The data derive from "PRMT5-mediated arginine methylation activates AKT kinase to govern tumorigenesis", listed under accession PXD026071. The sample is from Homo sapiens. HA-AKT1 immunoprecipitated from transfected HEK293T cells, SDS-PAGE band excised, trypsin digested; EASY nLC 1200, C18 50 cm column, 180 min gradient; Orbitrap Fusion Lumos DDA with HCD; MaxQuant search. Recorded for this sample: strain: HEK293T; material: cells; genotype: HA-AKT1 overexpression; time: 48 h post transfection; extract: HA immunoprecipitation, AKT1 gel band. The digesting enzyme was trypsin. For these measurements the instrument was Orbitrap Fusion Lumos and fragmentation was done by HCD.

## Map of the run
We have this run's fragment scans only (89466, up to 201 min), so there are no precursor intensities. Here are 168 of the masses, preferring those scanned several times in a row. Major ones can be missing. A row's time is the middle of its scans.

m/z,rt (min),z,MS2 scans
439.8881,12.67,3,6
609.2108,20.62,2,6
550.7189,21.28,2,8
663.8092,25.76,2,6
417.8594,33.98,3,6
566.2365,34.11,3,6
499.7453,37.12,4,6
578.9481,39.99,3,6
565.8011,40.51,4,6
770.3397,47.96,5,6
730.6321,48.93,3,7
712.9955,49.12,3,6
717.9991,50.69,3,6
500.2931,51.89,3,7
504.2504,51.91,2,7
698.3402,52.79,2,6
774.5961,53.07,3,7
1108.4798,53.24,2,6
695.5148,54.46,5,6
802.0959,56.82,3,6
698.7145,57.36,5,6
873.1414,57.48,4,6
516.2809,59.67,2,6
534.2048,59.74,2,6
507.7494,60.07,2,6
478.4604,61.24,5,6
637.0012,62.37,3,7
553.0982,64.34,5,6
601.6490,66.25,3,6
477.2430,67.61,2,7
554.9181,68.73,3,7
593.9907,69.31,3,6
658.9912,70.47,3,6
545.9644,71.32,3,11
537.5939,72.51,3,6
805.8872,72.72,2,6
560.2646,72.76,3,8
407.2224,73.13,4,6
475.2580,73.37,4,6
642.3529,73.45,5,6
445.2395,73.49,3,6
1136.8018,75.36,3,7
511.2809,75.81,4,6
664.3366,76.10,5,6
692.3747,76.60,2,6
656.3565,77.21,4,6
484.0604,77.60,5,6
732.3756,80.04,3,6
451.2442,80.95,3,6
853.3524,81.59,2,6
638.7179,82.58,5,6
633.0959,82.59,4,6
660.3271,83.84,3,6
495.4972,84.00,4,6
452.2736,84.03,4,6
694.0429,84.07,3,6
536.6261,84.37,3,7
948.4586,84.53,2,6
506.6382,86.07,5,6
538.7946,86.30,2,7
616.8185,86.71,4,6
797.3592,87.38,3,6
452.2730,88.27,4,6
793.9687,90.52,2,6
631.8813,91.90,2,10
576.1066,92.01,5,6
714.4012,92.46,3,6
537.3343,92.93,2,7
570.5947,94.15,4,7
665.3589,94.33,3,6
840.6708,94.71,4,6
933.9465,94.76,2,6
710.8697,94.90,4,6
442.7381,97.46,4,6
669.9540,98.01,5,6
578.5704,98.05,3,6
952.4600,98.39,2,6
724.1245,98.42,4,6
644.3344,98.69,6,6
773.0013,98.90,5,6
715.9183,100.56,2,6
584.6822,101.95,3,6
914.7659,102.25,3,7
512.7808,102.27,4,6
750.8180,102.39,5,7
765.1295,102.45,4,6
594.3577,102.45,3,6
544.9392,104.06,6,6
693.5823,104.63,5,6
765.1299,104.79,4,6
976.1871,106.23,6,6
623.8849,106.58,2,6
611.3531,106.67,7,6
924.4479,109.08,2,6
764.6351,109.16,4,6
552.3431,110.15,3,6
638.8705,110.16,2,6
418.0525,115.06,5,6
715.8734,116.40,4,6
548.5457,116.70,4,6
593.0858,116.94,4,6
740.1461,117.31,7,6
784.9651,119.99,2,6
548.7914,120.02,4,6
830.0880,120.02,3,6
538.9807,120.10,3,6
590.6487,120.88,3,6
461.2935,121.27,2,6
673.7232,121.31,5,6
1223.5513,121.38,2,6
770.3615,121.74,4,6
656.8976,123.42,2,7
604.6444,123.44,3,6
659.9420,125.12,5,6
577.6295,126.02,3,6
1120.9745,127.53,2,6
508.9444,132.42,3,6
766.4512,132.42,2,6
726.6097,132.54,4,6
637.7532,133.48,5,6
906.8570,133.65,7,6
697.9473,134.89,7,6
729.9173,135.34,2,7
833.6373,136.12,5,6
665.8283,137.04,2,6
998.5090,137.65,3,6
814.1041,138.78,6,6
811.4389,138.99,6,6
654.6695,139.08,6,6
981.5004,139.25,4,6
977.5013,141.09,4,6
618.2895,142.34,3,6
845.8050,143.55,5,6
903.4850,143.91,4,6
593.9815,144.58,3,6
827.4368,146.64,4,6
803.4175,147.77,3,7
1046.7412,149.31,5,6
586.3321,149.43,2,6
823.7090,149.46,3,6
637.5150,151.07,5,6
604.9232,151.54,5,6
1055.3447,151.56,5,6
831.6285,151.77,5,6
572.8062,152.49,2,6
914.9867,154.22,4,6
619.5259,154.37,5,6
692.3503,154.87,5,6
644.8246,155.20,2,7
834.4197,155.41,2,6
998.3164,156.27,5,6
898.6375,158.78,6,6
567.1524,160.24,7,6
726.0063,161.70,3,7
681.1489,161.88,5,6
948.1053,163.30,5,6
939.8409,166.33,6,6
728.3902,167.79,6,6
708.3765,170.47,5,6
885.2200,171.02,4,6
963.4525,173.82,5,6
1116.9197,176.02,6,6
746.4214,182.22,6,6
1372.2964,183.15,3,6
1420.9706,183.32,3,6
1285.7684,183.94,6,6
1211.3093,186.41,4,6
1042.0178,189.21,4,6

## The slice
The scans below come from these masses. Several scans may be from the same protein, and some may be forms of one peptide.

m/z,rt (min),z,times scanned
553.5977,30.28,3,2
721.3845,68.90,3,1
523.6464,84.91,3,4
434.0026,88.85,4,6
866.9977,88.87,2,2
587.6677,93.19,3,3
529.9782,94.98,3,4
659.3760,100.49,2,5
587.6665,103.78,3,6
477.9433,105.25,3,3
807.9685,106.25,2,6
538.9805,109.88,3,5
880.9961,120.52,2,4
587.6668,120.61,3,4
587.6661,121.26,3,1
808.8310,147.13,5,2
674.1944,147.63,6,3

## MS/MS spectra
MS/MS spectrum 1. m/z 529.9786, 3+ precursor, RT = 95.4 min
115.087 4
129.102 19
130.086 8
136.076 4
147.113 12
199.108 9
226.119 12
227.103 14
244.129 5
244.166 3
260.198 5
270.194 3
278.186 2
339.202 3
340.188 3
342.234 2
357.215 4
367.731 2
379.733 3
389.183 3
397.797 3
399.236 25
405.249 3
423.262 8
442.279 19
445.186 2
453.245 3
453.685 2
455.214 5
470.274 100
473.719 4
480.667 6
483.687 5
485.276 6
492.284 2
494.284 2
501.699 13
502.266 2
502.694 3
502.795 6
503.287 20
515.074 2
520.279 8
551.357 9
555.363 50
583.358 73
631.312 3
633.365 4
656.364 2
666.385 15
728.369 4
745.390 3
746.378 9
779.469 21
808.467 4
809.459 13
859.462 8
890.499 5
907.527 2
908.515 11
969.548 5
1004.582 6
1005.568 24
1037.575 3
Candidate sequences:
  RIEAIPQ[Deamidated]IDKYLK (0.90)
Protein: Glutathione S-transferase class-mu 26 kDa isozyme (P08515, Schistosoma japonicum)
Fragment annotation: b4 470.27, b5 583.36, a5 555.36, b3 399.24, y8 1005.57, y6 779.47, y8^2 503.29, y1-H2O 129.10, a4 442.28, y5 666.39, int PQ[Deamidated] 227.10, b7 809.46, y1 147.11, y7 908.52, y4 551.36, int PQ[Deamidated]-CO 199.11, int PQ[Deamidated]IDKY 746.38, y1-NH3 130.09, y3 423.26, int IDKY 520.28, y2 260.20, int DK 244.13, int PQ[Deamidated]ID 455.21, y7-H2O 890.50, imm(Y) 136.08, int IDK 357.22, b9 1037.58, int IPQ[Deamidated] 340.19, y3-H2O 405.25, b4-NH3 453.25, b2 270.19, y8-H2O^2 494.28

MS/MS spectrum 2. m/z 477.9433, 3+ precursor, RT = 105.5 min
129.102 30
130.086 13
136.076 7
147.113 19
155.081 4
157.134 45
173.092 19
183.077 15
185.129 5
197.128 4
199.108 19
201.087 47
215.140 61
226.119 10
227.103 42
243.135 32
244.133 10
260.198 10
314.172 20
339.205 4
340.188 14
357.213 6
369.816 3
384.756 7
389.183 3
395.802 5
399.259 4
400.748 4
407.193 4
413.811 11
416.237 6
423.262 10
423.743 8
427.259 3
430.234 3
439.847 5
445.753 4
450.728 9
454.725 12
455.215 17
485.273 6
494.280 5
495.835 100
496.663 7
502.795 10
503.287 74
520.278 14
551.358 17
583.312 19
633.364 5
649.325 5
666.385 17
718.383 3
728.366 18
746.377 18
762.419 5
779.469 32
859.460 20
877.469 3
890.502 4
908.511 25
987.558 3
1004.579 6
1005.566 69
Relative to scan 1, the neutral mass is about 156.11 Da lighter. The peaks in common include that scan's y2, y3, y4, y5, y6, y7, y8 and y8^2. Moved by the same mass: that scan's b3 to 243.14 (b2 here), b4 to 314.17 (b3 here), b5 to 427.26 (b4 here).
Candidate sequences:
  IEAIPQ[Deamidated]IDKYLK (0.99)
Protein: Glutathione S-transferase class-mu 26 kDa isozyme (P08515, Schistosoma japonicum)
Fragment annotation: y8^2 503.29, y8 1005.57, a2 215.14, int EA 201.09, int AI-CO 157.13, int PQ[Deamidated] 227.10, b2 243.14, y6 779.47, y1-H2O 129.10, y7 908.51, b3 314.17, y1 147.11, int PQ[Deamidated]-CO 199.11, int EA-CO 173.09, int PQ[Deamidated]IDK 583.31, int PQ[Deamidated]IDKY 746.38, y4 551.36, int PQ[Deamidated]ID 455.22, y5 666.39, int EA-H2O 183.08, int IPQ[Deamidated] 340.19, int IDKY 520.28, y1-NH3 130.09, y2 260.20, y3 423.26, imm(Y) 136.08, int IDK 357.21, int AI 185.13, y8-H2O^2 494.28, int DKY 407.19, y7-H2O 890.50, a4 399.26, y7-H2O^2 445.75, y8-H2O 987.56, b4 427.26

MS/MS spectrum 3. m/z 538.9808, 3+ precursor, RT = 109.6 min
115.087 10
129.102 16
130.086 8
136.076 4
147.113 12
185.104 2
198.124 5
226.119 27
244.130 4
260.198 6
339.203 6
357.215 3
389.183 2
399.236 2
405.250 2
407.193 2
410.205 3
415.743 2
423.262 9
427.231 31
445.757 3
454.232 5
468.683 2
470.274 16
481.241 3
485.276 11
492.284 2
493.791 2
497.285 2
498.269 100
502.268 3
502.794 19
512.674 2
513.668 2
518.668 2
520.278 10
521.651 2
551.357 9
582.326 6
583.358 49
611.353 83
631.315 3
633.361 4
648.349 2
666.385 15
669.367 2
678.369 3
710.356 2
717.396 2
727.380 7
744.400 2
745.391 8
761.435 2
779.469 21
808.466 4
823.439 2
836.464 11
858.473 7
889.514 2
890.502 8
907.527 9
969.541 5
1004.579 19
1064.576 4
Compared with scan 1, the neutral mass is about 27.01 Da heavier. Shared peaks include scan 1's y1, y2, y3, y4, y5 and y6. Moved by the same mass: scan 1's b7 to 836.46, b9 to 1064.58.
Candidate sequences:
  [Formyl]-RIEAIPQIDKYLK (0.90)
Protein: Glutathione S-transferase class-mu 26 kDa isozyme (P08515, Schistosoma japonicum)
Fragment annotation: b4 498.27, b5 611.35, a5 583.36, b3 427.23, int PQ 226.12, y6 779.47, y8^2 502.79, y8 1004.58, a4 470.27, y1-H2O 129.10, y5 666.39, y1 147.11, int QIDK 485.28, b7 836.46, int IDKY 520.28, y7 907.53, y4 551.36, y3 423.26, y7-NH3 890.50, y1-NH3 130.09, int PQIDKY 745.39, y2 260.20, int PQIDK 582.33, int IPQ 339.20, int PQ-CO 198.12, int PQID 454.23, int DK 244.13, b9 1064.58, a7 808.47, imm(Y) 136.08, int IDK 357.22, b3-NH3 410.21, b11^2 678.37, b4-NH3 481.24, y7-NH3^2 445.76, y7-H2O 889.51, a3 399.24, int DKY 407.19, b11-H2O^2 669.37, y3-H2O 405.25, b1 185.10, y8-H2O^2 493.79

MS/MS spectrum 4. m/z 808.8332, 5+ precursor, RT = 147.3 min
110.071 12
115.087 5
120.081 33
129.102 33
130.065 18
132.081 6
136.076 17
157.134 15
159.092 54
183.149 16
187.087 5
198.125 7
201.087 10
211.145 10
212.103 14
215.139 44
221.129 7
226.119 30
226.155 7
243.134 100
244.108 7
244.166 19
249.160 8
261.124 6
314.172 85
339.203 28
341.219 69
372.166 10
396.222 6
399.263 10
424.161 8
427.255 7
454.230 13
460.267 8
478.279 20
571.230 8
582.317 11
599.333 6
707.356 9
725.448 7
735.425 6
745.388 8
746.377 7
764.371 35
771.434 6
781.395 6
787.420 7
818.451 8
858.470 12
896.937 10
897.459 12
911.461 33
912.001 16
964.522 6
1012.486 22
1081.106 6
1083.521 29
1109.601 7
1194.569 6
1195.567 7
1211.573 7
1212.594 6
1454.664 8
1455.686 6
Compared with scan 2, the neutral mass is about 2608.32 Da heavier. Shared peaks include that scan's b2, b3 and b4.
Candidate sequences:
  IEAIPQIDKYLKSSKYIAWPLQGWQATFGGGDHPPK (0.90)
Protein: Glutathione S-transferase class-mu 26 kDa isozyme (P08515, Schistosoma japonicum)
Fragment annotation: b2 243.13, b3 314.17, y3 341.22, imm(W) 159.09, a2 215.14, y8 764.37, y1-H2O 129.10, imm(F) 120.08, int PQ 226.12, y11 1083.52, int IPQ 339.20, y10 1012.49, y4 478.28, y2 244.17, imm(Y) 136.08, int IP-CO 183.15, int PQID 454.23, imm(H) 110.07, int QGW 372.17, int EA 201.09, y17^2 896.94, a4 399.26, int IP 211.15, int PQIDKY 745.39, y4-H2O 460.27, y2-H2O 226.16, y12 1211.57, int PQ-CO 198.13, int GW 244.11, b4 427.26, int PLQG 396.22

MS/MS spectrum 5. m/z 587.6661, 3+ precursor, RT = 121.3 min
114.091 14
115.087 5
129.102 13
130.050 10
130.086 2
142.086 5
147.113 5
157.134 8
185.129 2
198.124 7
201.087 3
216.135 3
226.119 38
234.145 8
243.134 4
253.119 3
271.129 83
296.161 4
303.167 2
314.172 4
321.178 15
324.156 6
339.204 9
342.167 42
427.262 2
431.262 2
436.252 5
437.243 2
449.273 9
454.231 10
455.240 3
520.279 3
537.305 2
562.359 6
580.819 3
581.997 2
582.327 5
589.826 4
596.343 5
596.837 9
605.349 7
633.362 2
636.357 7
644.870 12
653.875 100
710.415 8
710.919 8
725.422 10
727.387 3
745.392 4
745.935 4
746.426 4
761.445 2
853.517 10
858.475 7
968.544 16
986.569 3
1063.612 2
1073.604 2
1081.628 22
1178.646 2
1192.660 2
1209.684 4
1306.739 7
Candidate sequences:
  [Formyl]-IEAIPQIDKYLKSSK (0.75)
Protein: Glutathione S-transferase class-mu 26 kDa isozyme (P08515, Schistosoma japonicum), if the peptide is right
Fragment annotation: y11^2 653.88, b2 271.13, b3 342.17, int PQ 226.12, y9 1081.63, y8 968.54, y3 321.18, a1 114.09, y1-H2O 129.10, y11-H2O^2 644.87, int PQID 454.23, y7 853.52, y6 725.42, y10-NH3^2 596.84, int IPQ 339.20, y4 449.27, int AI-CO 157.13, y2 234.15, y12^2 13C 710.92, y12^2 710.42, int PQ-CO 198.12, y11 1306.74, y10^2 605.35, b3-H2O 324.16, y5 562.36, y10-H2O^2 596.34, int PQIDK 582.33, y1 147.11, b1 142.09, y10 1209.68, int PQIDKY 745.39, a3 314.17, y13^2 745.94, a2 243.13, int EA 201.09, int IDKY 520.28, b2-H2O 253.12, y2-H2O 216.14, b4-H2O 437.24, y10-NH3 1192.66, y1-NH3 130.09, y9-H2O 1063.61, y3-H2O 303.17, y7^2 427.26, y4-H2O 431.26, int AI 185.13

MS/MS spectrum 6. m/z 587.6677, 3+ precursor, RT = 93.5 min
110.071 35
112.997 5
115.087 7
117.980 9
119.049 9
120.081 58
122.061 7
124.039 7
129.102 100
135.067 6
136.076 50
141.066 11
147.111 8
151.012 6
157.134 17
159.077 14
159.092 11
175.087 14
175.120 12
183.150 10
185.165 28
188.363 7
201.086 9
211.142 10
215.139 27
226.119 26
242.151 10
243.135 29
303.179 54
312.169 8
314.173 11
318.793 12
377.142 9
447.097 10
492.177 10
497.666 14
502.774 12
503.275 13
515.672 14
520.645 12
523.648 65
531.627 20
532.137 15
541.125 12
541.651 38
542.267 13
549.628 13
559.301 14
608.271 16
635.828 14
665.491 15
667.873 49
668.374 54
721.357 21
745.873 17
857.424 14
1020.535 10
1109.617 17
Candidate sequences:
  IEAIPQIDKYLK[Formyl]SSK (0.15)
  IEAIPQIDK[Formyl]YLKSSK (0.15)
Same sequence; the site is what is uncertain.
Protein: Glutathione S-transferase class-mu 26 kDa isozyme (P08515, Schistosoma japonicum), if the peptide is right
Fragment annotation, taking the likeliest candidate: y1-H2O 129.10, y11^2 13C 668.37, imm(Y) 136.08, y11^2 667.87, b2 243.14, a2 215.14, y9 1109.62, b3 314.17, y1 147.11

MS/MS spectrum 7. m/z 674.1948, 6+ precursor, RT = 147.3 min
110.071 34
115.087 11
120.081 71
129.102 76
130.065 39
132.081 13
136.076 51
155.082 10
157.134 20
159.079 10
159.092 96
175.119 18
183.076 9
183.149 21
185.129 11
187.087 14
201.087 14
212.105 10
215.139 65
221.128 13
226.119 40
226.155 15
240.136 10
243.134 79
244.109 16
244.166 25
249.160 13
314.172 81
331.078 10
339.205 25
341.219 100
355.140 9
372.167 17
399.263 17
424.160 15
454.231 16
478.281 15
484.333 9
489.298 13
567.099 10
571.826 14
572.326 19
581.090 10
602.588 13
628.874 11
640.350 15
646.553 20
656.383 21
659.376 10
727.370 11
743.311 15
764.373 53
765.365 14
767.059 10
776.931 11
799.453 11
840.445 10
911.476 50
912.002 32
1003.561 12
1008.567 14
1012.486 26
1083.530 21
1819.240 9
The same neutral mass as scan 4, at another charge and at about the same time. The peaks in common include scan 4's b2, b3, y2, y3, y4, y8, y10 and y11.
Candidate sequences:
  IEAIPQIDKYLKSSKYIAWPLQGWQATFGGGDHPPK (0.90)
Protein: Glutathione S-transferase class-mu 26 kDa isozyme (P08515, Schistosoma japonicum)
Fragment annotation: y3 341.22, imm(W) 159.09, b3 314.17, b2 243.13, y1-H2O 129.10, imm(F) 120.08, a2 215.14, y8 764.37, imm(Y) 136.08, int PQ 226.12, imm(H) 110.07, y10 1012.49, y2 244.17, int IPQ 339.21, y11 1083.53, int AI-CO 157.13, b15^3 572.33, int QGW 372.17, int PQID 454.23, int GW 244.11, y2-H2O 226.16, y4 478.28, int EA 201.09, b9 1008.57, int AI 185.13, int EA-H2O 183.08

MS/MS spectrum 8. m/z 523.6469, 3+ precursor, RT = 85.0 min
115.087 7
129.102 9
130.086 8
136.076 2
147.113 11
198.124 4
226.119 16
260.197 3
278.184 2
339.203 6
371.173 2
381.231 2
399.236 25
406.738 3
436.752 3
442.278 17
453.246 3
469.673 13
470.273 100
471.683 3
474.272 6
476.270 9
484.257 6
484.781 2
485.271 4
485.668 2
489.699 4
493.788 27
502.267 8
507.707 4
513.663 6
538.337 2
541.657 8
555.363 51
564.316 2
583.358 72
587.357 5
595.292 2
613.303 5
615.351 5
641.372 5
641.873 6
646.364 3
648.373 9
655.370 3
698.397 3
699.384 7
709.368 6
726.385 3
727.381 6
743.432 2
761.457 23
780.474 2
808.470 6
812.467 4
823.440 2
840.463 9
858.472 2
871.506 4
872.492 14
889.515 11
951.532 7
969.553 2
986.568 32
Against scan 1, the neutral mass is about 19.00 Da lighter. Shared peaks include scan 1's b3, b4, b5, y1 and y2. Moved by the same mass, divided by the ion's charge: that scan's y7 to 889.52, y8 to 986.57, y8^2 to 493.79.
Candidate sequences:
  RIEAIPQID[Dehydrated]KYLK (0.85)
Protein: Glutathione S-transferase class-mu 26 kDa isozyme (P08515, Schistosoma japonicum)
Fragment annotation: b4 470.27, b5 583.36, a5 555.36, y8 986.57, y8^2 493.79, b3 399.24, y6 761.46, a4 442.28, int PQ 226.12, y7-NH3 872.49, y7 889.52, y1 147.11, y1-H2O 129.10, y5 648.37, y1-NH3 130.09, int ID[Dehydrated]KY 502.27, int PQID[Dehydrated]KY 727.38, b7 808.47, int IPQ 339.20, y8-NH3^2 485.27, int PQ-CO 198.12, y7-H2O 871.51, y12-NH3^2 698.40, y2 260.20, b11-H2O^2 646.36, b4-NH3 453.25, b11^2 655.37, y7-NH3^2 436.75, imm(Y) 136.08, y6^2 381.23, y8-H2O^2 484.78, int PQID[Dehydrated]K 564.32, a7 780.47

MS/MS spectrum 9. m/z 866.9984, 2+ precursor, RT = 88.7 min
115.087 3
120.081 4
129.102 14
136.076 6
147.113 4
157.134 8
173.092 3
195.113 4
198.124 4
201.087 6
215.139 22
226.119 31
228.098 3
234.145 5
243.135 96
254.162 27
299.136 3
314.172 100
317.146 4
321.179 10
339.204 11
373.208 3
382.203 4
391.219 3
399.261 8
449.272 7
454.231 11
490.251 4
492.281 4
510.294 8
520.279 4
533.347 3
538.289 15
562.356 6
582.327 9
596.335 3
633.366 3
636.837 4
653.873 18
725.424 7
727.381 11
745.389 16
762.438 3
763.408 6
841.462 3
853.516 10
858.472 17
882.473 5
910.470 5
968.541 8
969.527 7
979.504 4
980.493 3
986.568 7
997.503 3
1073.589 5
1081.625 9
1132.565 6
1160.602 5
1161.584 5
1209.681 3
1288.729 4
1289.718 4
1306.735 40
Compared with scan 2, the neutral mass is about 301.17 Da heavier. Recurring here: scan 2's b2, b3 and y1. Moved by the same mass, divided by the ion's charge: that scan's y7 to 1209.68 (y10 here), y8 to 1306.74 (y11 here), y8^2 to 653.87 (y11^2 here).
Candidate sequences:
  IEAIPQIDKYLKSSK (0.99)
Protein: Glutathione S-transferase class-mu 26 kDa isozyme (P08515, Schistosoma japonicum)
Fragment annotation: b3 314.17, b2 243.14, y11 1306.74, int PQ 226.12, a2 215.14, y11^2 653.87, int PQIDKY 745.39, y1-H2O 129.10, int PQID 454.23, int IPQ 339.20, y3 321.18, y7 853.52, y9 1081.63, int PQIDK 582.33, y8 968.54, y6 725.42, y4 449.27, y5 562.36, int EA 201.09, imm(Y) 136.08, y2 234.15, y1 147.11, int IDKY 520.28, int PQ-CO 198.12, int YLKS 492.28, y11-NH3 1289.72, y11-H2O 1288.73, int EA-CO 173.09, y10 1209.68, int KYLK 533.35, y10-H2O^2 596.34

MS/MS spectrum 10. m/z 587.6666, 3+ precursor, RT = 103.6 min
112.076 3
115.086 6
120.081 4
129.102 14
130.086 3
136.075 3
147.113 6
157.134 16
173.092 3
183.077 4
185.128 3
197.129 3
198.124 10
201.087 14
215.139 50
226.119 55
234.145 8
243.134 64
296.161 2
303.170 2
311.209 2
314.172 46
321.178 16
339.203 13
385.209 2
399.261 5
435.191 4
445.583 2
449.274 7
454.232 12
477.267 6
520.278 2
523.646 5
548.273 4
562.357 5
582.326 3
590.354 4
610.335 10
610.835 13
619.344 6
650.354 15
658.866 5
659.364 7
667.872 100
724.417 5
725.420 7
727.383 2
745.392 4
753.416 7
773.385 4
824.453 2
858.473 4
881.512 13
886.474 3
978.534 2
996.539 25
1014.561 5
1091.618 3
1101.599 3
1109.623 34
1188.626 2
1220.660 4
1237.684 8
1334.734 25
Relative to scan 9, this peptide measures about 28.00 Da heavier. The peaks in common include that scan's b2, b3, y1, y2 and y3. Moved by the same mass: that scan's y4 to 477.27, y5 to 590.35, y6 to 753.42, y7 to 881.51, y8 to 996.54.
Candidate sequences:
  IEAIPQIDKYLK[Formyl]SSK (0.55)
  IEAIPQIDK[Formyl]YLKSSK (0.35)
Same sequence; the site is what is uncertain.
Protein: Glutathione S-transferase class-mu 26 kDa isozyme (P08515, Schistosoma japonicum)
Fragment annotation, taking the likeliest candidate: y11^2 667.87, b2 243.13, int PQ 226.12, a2 215.14, b3 314.17, y9 1109.62, y8 996.54, y11 1334.73, y3 321.18, int AI-CO 157.13, y1-H2O 129.10, int EA 201.09, int IPQ 339.20, y7 881.51, y10-NH3^2 610.84, int PQID 454.23, y10-H2O^2 610.34, int PQ-CO 198.12, y2 234.15, y10 1237.68, y6 753.42, y11-NH3^2 659.36, y10^2 619.34, y1 147.11, y4 477.27, y11-H2O^2 658.87, y12^2 724.42, int EA-H2O 183.08, int PQIDKY 745.39, y5 590.35, y10-NH3 1220.66, int EA-CO 173.09, int AI 185.13, int PQIDK 582.33, y1-NH3 130.09, imm(Y) 136.08, y9-H2O 1091.62, y14^2 824.45, y8-H2O 978.53, int IDKY 520.28, b3-H2O 296.16, y3-H2O 303.17

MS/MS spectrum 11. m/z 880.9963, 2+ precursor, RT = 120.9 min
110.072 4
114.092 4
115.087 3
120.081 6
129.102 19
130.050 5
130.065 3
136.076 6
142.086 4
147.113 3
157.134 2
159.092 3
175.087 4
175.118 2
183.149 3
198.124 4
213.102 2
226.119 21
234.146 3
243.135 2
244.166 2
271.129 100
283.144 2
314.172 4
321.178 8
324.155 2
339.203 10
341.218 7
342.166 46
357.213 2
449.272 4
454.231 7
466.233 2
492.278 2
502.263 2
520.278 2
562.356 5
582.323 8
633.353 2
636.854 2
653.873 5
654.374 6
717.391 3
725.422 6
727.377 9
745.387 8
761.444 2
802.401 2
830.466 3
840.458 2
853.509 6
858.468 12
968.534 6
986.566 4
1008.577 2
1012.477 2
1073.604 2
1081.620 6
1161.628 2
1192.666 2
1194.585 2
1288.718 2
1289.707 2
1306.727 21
Compared with scan 9, this peptide measures about 28.00 Da heavier. Recurring here: scan 9's y4, y5, y6, y7, y8, y9, y11 and y11^2. Shifted by that mass: scan 9's b2 to 271.13, b3 to 342.17.
Candidate sequences:
  [Formyl]-IEAIPQIDKYLKSSK (0.90)
Protein: Glutathione S-transferase class-mu 26 kDa isozyme (P08515, Schistosoma japonicum)
Fragment annotation: b2 271.13, b3 342.17, int PQ 226.12, y11 1306.73, y1-H2O 129.10, int IPQ 339.20, int PQIDK 582.32, int PQIDKY 745.39, y3 321.18, int PQID 454.23, y8 968.53, y9 1081.62, y11^2 13C 654.37, y6 725.42, y7 853.51, imm(Y) 136.08, y11^2 653.87, y5 562.36, a3 314.17, a1 114.09, y4 449.27, int PQ-CO 198.12, b1 142.09, y2 234.15, y1 147.11, y11-NH3 1289.71, int IDKY 520.28, a2 243.14, y11-H2O 1288.72, int IDK 357.21, b3-H2O 324.16, y10-NH3 1192.67

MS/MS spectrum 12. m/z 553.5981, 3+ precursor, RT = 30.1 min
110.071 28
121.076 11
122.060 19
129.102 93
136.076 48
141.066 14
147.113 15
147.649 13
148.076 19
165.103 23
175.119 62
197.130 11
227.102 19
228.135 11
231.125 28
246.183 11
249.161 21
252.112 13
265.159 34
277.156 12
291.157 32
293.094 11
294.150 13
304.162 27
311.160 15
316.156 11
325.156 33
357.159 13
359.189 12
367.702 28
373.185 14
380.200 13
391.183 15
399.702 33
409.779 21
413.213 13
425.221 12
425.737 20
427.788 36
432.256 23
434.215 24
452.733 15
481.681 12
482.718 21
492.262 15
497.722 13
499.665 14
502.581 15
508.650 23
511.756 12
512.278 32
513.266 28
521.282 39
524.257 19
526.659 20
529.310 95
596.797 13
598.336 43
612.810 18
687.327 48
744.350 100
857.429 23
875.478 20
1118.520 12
Candidate sequences: unidentified

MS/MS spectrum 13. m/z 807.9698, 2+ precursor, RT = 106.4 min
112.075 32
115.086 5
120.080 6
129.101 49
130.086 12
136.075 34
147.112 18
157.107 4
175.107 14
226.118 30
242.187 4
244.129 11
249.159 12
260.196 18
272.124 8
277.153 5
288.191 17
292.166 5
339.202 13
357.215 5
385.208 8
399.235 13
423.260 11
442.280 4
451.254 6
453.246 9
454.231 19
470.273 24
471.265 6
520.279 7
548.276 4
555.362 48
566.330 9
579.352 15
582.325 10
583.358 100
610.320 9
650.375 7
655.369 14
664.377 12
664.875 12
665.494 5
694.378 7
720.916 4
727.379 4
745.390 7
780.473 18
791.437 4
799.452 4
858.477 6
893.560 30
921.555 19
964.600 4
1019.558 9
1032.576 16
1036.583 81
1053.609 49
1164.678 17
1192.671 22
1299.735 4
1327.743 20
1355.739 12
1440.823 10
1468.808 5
The same neutral mass as scan 3, at another charge, but 3 min earlier. A modification may sit on another residue here, which would move the fragments between the two sites. Shared peaks include scan 3's y1, y2 and y3.
Candidate sequences:
  RIEAIPQIDK[Formyl]YLK (0.80)
Protein: Glutathione S-transferase class-mu 26 kDa isozyme (P08515, Schistosoma japonicum), if the peptide is right
Fragment annotation: b5 583.36, b9 1036.58, y1-H2O 129.10, a5 555.36, imm(Y) 136.08, a8 893.56, int PQ 226.12, b4 470.27, b10 1192.67, a11 1327.74, b8 921.56, int PQID 454.23, y2 260.20, y1 147.11, a10 1164.68, y8 1032.58, y4 579.35, int IPQ 339.20, b3 399.24, b11 1355.74, y1-NH3 130.09, int YL-CO 249.16, y3 423.26, int DK[Formyl]-CO 244.13, y12-H2O 1440.82, b9-NH3 1019.56, b5-NH3 566.33, int PQIDK[Formyl] 610.32, b4-NH3 453.25, int IDK[Formyl] 385.21, int DK[Formyl] 272.12, y5 694.38, int YL 277.15, b12 1468.81, a4 442.28, y12-H2O^2 720.92, precursor-NH3^2 799.45, b7-NH3 791.44, y2-H2O 242.19, int IDK[Formyl]Y 548.28

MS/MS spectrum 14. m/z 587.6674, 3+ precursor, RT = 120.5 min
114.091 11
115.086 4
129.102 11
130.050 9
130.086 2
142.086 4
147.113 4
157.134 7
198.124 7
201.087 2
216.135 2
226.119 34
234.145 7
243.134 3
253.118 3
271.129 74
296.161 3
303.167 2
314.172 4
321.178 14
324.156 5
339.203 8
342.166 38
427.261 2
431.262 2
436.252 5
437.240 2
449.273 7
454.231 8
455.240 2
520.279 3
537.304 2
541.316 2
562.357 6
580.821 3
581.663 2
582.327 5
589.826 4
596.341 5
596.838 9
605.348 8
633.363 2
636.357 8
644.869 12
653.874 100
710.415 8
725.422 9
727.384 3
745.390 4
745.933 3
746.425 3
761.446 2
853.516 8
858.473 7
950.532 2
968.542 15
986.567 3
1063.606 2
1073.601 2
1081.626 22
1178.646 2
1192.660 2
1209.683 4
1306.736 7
The same neutral mass as scan 11, in a different charge state and at about the same time. Recurring here: that scan's y4, y5, y6, y7, y8, y9, y11 and y11^2.
Candidate sequences:
  [Formyl]-IEAIPQIDKYLKSSK (0.75)
Protein: Glutathione S-transferase class-mu 26 kDa isozyme (P08515, Schistosoma japonicum), if the peptide is right
Fragment annotation: y11^2 653.87, b2 271.13, b3 342.17, int PQ 226.12, y9 1081.63, y8 968.54, y3 321.18, y11-H2O^2 644.87, y1-H2O 129.10, a1 114.09, y6 725.42, y10-NH3^2 596.84, int IPQ 339.20, y7 853.52, int PQID 454.23, y12^2 710.42, y10^2 605.35, y4 449.27, y2 234.15, int PQ-CO 198.12, y11 1306.74, y5 562.36, b3-H2O 324.16, int PQIDK 582.33, y10-H2O^2 596.34, int PQIDKY 745.39, y1 147.11, y10 1209.68, b1 142.09, a3 314.17, y13^2 745.93, b2-H2O 253.12, int IDKY 520.28, a2 243.13, int EA 201.09, y9-H2O 1063.61, y10-NH3 1192.66, precursor-H2O^3 581.66, y9^2 541.32, y4-H2O 431.26, y1-NH3 130.09, b4-H2O 437.24, y7^2 427.26, y2-H2O 216.14, y3-H2O 303.17, y8-H2O 950.53

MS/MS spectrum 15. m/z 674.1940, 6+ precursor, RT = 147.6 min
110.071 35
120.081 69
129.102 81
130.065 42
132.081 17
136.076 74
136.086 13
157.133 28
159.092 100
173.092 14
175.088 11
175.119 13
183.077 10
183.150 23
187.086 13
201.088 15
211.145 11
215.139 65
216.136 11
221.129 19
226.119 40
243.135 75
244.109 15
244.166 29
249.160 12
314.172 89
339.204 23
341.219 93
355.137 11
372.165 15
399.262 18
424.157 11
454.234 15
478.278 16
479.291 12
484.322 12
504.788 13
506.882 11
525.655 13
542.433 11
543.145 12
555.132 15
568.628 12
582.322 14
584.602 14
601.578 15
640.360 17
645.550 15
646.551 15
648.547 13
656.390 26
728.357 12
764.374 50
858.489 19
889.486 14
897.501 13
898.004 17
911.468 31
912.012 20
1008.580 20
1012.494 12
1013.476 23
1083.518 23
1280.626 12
Same precursor as scan 7 and at about the same time. Shared peaks include scan 7's b3, b9, y2, y3, y4, y8, y10 and y11.
Candidate sequences:
  IEAIPQIDKYLKSSKYIAWPLQGWQATFGGGDHPPK (0.90)
Protein: Glutathione S-transferase class-mu 26 kDa isozyme (P08515, Schistosoma japonicum)
Fragment annotation: imm(W) 159.09, y3 341.22, b3 314.17, y1-H2O 129.10, b2 243.14, imm(Y) 136.08, imm(F) 120.08, a2 215.14, y8 764.37, int PQ 226.12, imm(H) 110.07, y2 244.17, y11 1083.52, int IP-CO 183.15, int IPQ 339.20, b9 1008.58, y4 478.28, int GW 244.11, int EA 201.09, int QGW 372.17, int PQID 454.23, int PQIDK 582.32, int AT 173.09, b9^2 504.79, y10 1012.49, int KS 216.14, int IP 211.15, int EA-H2O 183.08

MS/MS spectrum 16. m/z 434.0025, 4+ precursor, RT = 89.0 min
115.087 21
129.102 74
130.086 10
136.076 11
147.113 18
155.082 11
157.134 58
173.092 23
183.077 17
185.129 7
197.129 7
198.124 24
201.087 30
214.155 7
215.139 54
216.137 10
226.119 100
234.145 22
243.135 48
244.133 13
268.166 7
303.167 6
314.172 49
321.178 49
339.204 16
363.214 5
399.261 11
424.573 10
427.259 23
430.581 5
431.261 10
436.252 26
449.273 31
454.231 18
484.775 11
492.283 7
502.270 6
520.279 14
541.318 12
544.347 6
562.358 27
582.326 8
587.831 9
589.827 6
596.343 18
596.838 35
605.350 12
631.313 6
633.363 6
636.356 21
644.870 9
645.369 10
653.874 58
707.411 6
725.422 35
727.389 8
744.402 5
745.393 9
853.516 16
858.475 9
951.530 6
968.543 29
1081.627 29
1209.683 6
Same neutral mass as scan 9, at another charge and at about the same time. Recurring here: scan 9's y4, y5, y6, y7, y8, y9, y10 and y11^2.
Candidate sequences:
  IEAIPQIDKYLKSSK (0.99)
Protein: Glutathione S-transferase class-mu 26 kDa isozyme (P08515, Schistosoma japonicum)
Fragment annotation: int PQ 226.12, y1-H2O 129.10, y11^2 653.87, int AI-CO 157.13, a2 215.14, b3 314.17, y3 321.18, b2 243.14, y10-NH3^2 596.84, y6 725.42, y4 449.27, int EA 201.09, y9 1081.63, y8 968.54, y5 562.36, y11^3 436.25, int PQ-CO 198.12, int EA-CO 173.09, b4 427.26, y2 234.15, int PQID 454.23, y10-H2O^2 596.34, y1 147.11, int EA-H2O 183.08, y7 853.52, int IPQ 339.20, int IDKY 520.28, y10^2 605.35, y9^2 541.32, a4 399.26, imm(Y) 136.08, y8^2 484.78, y1-NH3 130.09, y2-H2O 216.14, y4-H2O 431.26, y11-H2O^2 13C 645.37, y11-H2O^2 644.87, int PQIDKY 745.39, int PQIDK 582.33, int YLKS 492.28, int AI 185.13, y6-H2O 707.41, y3-H2O 303.17, y5-H2O 544.35, y10 1209.68, y6^2 363.21

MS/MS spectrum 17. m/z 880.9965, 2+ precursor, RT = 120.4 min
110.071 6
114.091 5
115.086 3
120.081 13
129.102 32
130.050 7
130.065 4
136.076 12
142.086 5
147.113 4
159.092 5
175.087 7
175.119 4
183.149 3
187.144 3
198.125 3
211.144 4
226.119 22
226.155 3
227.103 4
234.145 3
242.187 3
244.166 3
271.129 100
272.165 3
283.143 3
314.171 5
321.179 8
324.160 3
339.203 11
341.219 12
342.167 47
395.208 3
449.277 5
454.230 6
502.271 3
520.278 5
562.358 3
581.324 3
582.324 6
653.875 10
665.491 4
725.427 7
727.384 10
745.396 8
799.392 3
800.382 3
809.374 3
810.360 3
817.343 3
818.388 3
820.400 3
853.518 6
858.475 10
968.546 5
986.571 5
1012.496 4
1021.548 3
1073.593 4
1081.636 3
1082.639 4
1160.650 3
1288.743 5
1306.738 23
The same precursor as scan 11. The peaks in common include that scan's y4, y5, y6, y7, y8, y9, y11 and y11^2.
Candidate sequences:
  [Formyl]-IEAIPQIDKYLKSSK (0.90)
Protein: Glutathione S-transferase class-mu 26 kDa isozyme (P08515, Schistosoma japonicum)
Fragment annotation: b2 271.13, b3 342.17, y1-H2O 129.10, y11 1306.74, int PQ 226.12, imm(Y) 136.08, int IPQ 339.20, y11^2 653.88, y3 321.18, int PQIDKY 745.40, y6 725.43, int PQID 454.23, int PQIDK 582.32, y7 853.52, a3 314.17, y8 968.55, a1 114.09, y4 449.28, y11-H2O 1288.74, b1 142.09, int IDKY 520.28, int IP 211.14, y9 13C 1082.64, y1 147.11, y9 1081.64, y5 562.36, int PQ-CO 198.13, b3-H2O 324.16, int IP-CO 183.15, y2 234.15, int LK 242.19

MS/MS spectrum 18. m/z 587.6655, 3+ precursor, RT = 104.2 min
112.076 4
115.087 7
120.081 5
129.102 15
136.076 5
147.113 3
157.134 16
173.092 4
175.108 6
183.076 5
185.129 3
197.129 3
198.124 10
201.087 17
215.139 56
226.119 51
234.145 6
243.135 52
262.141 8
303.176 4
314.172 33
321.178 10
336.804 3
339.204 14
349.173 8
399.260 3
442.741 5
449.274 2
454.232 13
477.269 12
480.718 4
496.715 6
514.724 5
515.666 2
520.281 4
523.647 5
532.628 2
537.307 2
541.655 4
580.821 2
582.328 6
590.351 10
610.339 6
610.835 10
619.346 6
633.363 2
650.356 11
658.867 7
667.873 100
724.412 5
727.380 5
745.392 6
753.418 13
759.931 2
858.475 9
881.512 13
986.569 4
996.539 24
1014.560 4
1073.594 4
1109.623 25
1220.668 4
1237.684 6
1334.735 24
Same neutral mass as scan 11, in a different charge state, but 17 min earlier. A modification may sit on another residue here, which would move the fragments between the two sites. Shared peaks include that scan's y1, y2 and y3.
Candidate sequences:
  IEAIPQIDKYLK[Formyl]SSK (0.55)
  IEAIPQIDKYLKSS[Formyl]K (0.20)
  IEAIPQIDKYLKS[Formyl]SK (0.15)
Same sequence; the site is what is uncertain.
Protein: Glutathione S-transferase class-mu 26 kDa isozyme (P08515, Schistosoma japonicum)
Fragment annotation, taking the likeliest candidate: y11^2 667.87, a2 215.14, b2 243.14, int PQ 226.12, b3 314.17, y9 1109.62, y8 996.54, y11 1334.74, int EA 201.09, int AI-CO 157.13, y1-H2O 129.10, int IPQ 339.20, int PQID 454.23, y6 753.42, y7 881.51, y4 477.27, y10-NH3^2 610.84, y5 590.35, int PQ-CO 198.12, y3 321.18, y11-H2O^2 658.87, y10^2 619.35, int PQIDKY 745.39, int PQIDK 582.33, y2 234.15, y10-H2O^2 610.34, y10 1237.68, imm(Y) 136.08, int EA-H2O 183.08, y12^2 724.41, int EA-CO 173.09, y10-NH3 1220.67, int IDKY 520.28, y1 147.11, int AI 185.13, y13^2 759.93

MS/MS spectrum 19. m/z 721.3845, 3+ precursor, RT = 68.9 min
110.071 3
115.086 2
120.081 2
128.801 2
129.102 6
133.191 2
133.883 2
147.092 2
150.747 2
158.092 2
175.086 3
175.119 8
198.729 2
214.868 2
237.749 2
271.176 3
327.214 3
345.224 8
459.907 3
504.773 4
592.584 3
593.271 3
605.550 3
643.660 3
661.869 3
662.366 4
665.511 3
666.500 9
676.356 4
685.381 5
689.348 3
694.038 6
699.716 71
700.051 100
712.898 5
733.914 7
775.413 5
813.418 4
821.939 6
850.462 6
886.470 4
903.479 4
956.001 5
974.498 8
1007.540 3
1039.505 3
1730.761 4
Candidate sequences: unidentified

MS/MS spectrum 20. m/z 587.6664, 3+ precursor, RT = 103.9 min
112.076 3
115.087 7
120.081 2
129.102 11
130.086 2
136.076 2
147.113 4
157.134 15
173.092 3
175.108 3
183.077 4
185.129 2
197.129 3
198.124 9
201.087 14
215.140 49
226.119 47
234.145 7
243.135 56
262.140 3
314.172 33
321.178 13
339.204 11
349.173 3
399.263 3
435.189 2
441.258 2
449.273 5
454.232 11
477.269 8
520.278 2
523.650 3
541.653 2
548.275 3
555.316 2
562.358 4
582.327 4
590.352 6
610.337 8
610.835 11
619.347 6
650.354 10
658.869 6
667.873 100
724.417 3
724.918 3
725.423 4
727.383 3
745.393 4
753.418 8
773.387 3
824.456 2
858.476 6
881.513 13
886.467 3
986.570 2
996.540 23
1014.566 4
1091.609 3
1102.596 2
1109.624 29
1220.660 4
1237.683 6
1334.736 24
The same neutral mass as scan 11, at another charge, but 17 min earlier. A modification may sit on another residue here, which would move the fragments between the two sites. Shared peaks include that scan's y1, y2 and y3.
Candidate sequences:
  IEAIPQIDKYLK[Formyl]SSK (0.55)
  IEAIPQIDK[Formyl]YLKSSK (0.30)
Same sequence; the site is what is uncertain.
Protein: Glutathione S-transferase class-mu 26 kDa isozyme (P08515, Schistosoma japonicum)
Fragment annotation, taking the likeliest candidate: y11^2 667.87, b2 243.14, a2 215.14, int PQ 226.12, b3 314.17, y9 1109.62, y11 1334.74, y8 996.54, int AI-CO 157.13, int EA 201.09, y7 881.51, y3 321.18, y10-NH3^2 610.84, int IPQ 339.20, int PQID 454.23, y1-H2O 129.10, int PQ-CO 198.12, y4 477.27, y6 753.42, y10-H2O^2 610.34, y2 234.15, y10 1237.68, y5 590.35, y10^2 619.35, y11-H2O^2 658.87, int PQIDKY 745.39, int PQIDK 582.33, y1 147.11, y12^2 13C2 725.42, int EA-H2O 183.08, y10-NH3 1220.66, y12^2 13C 724.92, int EA-CO 173.09, y12^2 724.42, y9-H2O 1091.61, int AI 185.13, imm(Y) 136.08, int IDKY 520.28, y1-NH3 130.09, y9^2 555.32, y7^2 441.26, y14^2 824.46

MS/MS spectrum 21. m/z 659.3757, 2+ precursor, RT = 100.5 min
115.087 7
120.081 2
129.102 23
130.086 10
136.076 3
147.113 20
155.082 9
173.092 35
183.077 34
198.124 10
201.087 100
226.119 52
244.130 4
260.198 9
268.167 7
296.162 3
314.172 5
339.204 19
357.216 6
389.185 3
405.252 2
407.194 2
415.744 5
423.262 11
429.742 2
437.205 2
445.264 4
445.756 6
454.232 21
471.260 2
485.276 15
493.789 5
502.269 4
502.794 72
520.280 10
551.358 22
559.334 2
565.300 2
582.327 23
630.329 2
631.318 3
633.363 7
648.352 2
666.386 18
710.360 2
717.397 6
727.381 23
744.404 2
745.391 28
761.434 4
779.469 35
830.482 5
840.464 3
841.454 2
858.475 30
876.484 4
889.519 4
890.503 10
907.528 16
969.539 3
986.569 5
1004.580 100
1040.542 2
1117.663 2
Compared with scan 2, the neutral mass is about 114.07 Da lighter. The peaks in common include that scan's y1, y2, y3, y4, y5 and y6.
Candidate sequences:
  EAIPQIDKYLK (0.99)
Protein: Glutathione S-transferase class-mu 26 kDa isozyme (P08515, Schistosoma japonicum)
Fragment annotation: y8 1004.58, b2 201.09, y8^2 502.79, int PQ 226.12, y6 779.47, a2 173.09, b2-H2O 183.08, int PQIDKY 745.39, int PQIDK 582.33, y1-H2O 129.10, y4 551.36, int PQID 454.23, y1 147.11, int IPQ 339.20, y5 666.39, y7 907.53, int QIDK 485.28, y3 423.26, y1-NH3 130.09, y7-NH3 890.50, int PQ-CO 198.12, int IDKY 520.28, y2 260.20, y7-NH3^2 445.76, int IDK 357.22, y8-H2O^2 493.79, y8-H2O 986.57, b3 314.17, y7-H2O 889.52, int DK 244.13, y7-H2O^2 445.26, imm(Y) 136.08, b3-H2O 296.16, int DKY 407.19, y9^2 559.33, b9-H2O 1040.54, y3-H2O 405.25, y9 1117.66

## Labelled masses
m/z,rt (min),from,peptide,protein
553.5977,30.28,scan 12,unassigned,-
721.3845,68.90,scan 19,unassigned,-
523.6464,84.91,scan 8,RIEAIPQID[Dehydrated]KYLK,Glutathione S-transferase class-mu 26 kDa isozyme (P08515)
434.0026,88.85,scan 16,IEAIPQIDKYLKSSK,Glutathione S-transferase class-mu 26 kDa isozyme (P08515)
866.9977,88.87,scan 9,IEAIPQIDKYLKSSK,Glutathione S-transferase class-mu 26 kDa isozyme (P08515)
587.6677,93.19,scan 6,IEAIPQIDKYLK[Formyl]SSK (only a guess),"Glutathione S-transferase class-mu 26 kDa isozyme (P08515), if the peptide is right"
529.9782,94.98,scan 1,RIEAIPQ[Deamidated]IDKYLK,Glutathione S-transferase class-mu 26 kDa isozyme (P08515)
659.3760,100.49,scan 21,EAIPQIDKYLK,Glutathione S-transferase class-mu 26 kDa isozyme (P08515)
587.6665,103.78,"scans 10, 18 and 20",IEAIPQIDKYLK[Formyl]SSK (site uncertain),Glutathione S-transferase class-mu 26 kDa isozyme (P08515)
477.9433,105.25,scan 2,IEAIPQ[Deamidated]IDKYLK,Glutathione S-transferase class-mu 26 kDa isozyme (P08515)
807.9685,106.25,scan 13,RIEAIPQIDK[Formyl]YLK (uncertain),"Glutathione S-transferase class-mu 26 kDa isozyme (P08515), if the peptide is right"
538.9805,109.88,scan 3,[Formyl]-RIEAIPQIDKYLK,Glutathione S-transferase class-mu 26 kDa isozyme (P08515)
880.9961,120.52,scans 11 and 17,[Formyl]-IEAIPQIDKYLKSSK,Glutathione S-transferase class-mu 26 kDa isozyme (P08515)
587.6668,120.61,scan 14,[Formyl]-IEAIPQIDKYLKSSK (uncertain),"Glutathione S-transferase class-mu 26 kDa isozyme (P08515), if the peptide is right"
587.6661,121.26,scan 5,[Formyl]-IEAIPQIDKYLKSSK (uncertain),"Glutathione S-transferase class-mu 26 kDa isozyme (P08515), if the peptide is right"
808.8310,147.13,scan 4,IEAIPQIDKYLKSSKYIAWPLQGWQATFGGGDHPPK,Glutathione S-transferase class-mu 26 kDa isozyme (P08515)
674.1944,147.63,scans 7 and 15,IEAIPQIDKYLKSSKYIAWPLQGWQATFGGGDHPPK,Glutathione S-transferase class-mu 26 kDa isozyme (P08515)

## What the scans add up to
- Scans 1, 2, 3, 4, 7, 8, 9, 10, 11, 15, 16, 17, 18, 20 and 21: 5 peptides of Glutathione S-transferase class-mu 26 kDa isozyme (P08515, Schistosoma japonicum). These scans cover residues 182-218 of its 218 residues. Scans 5, 6, 13 and 14 may belong here too.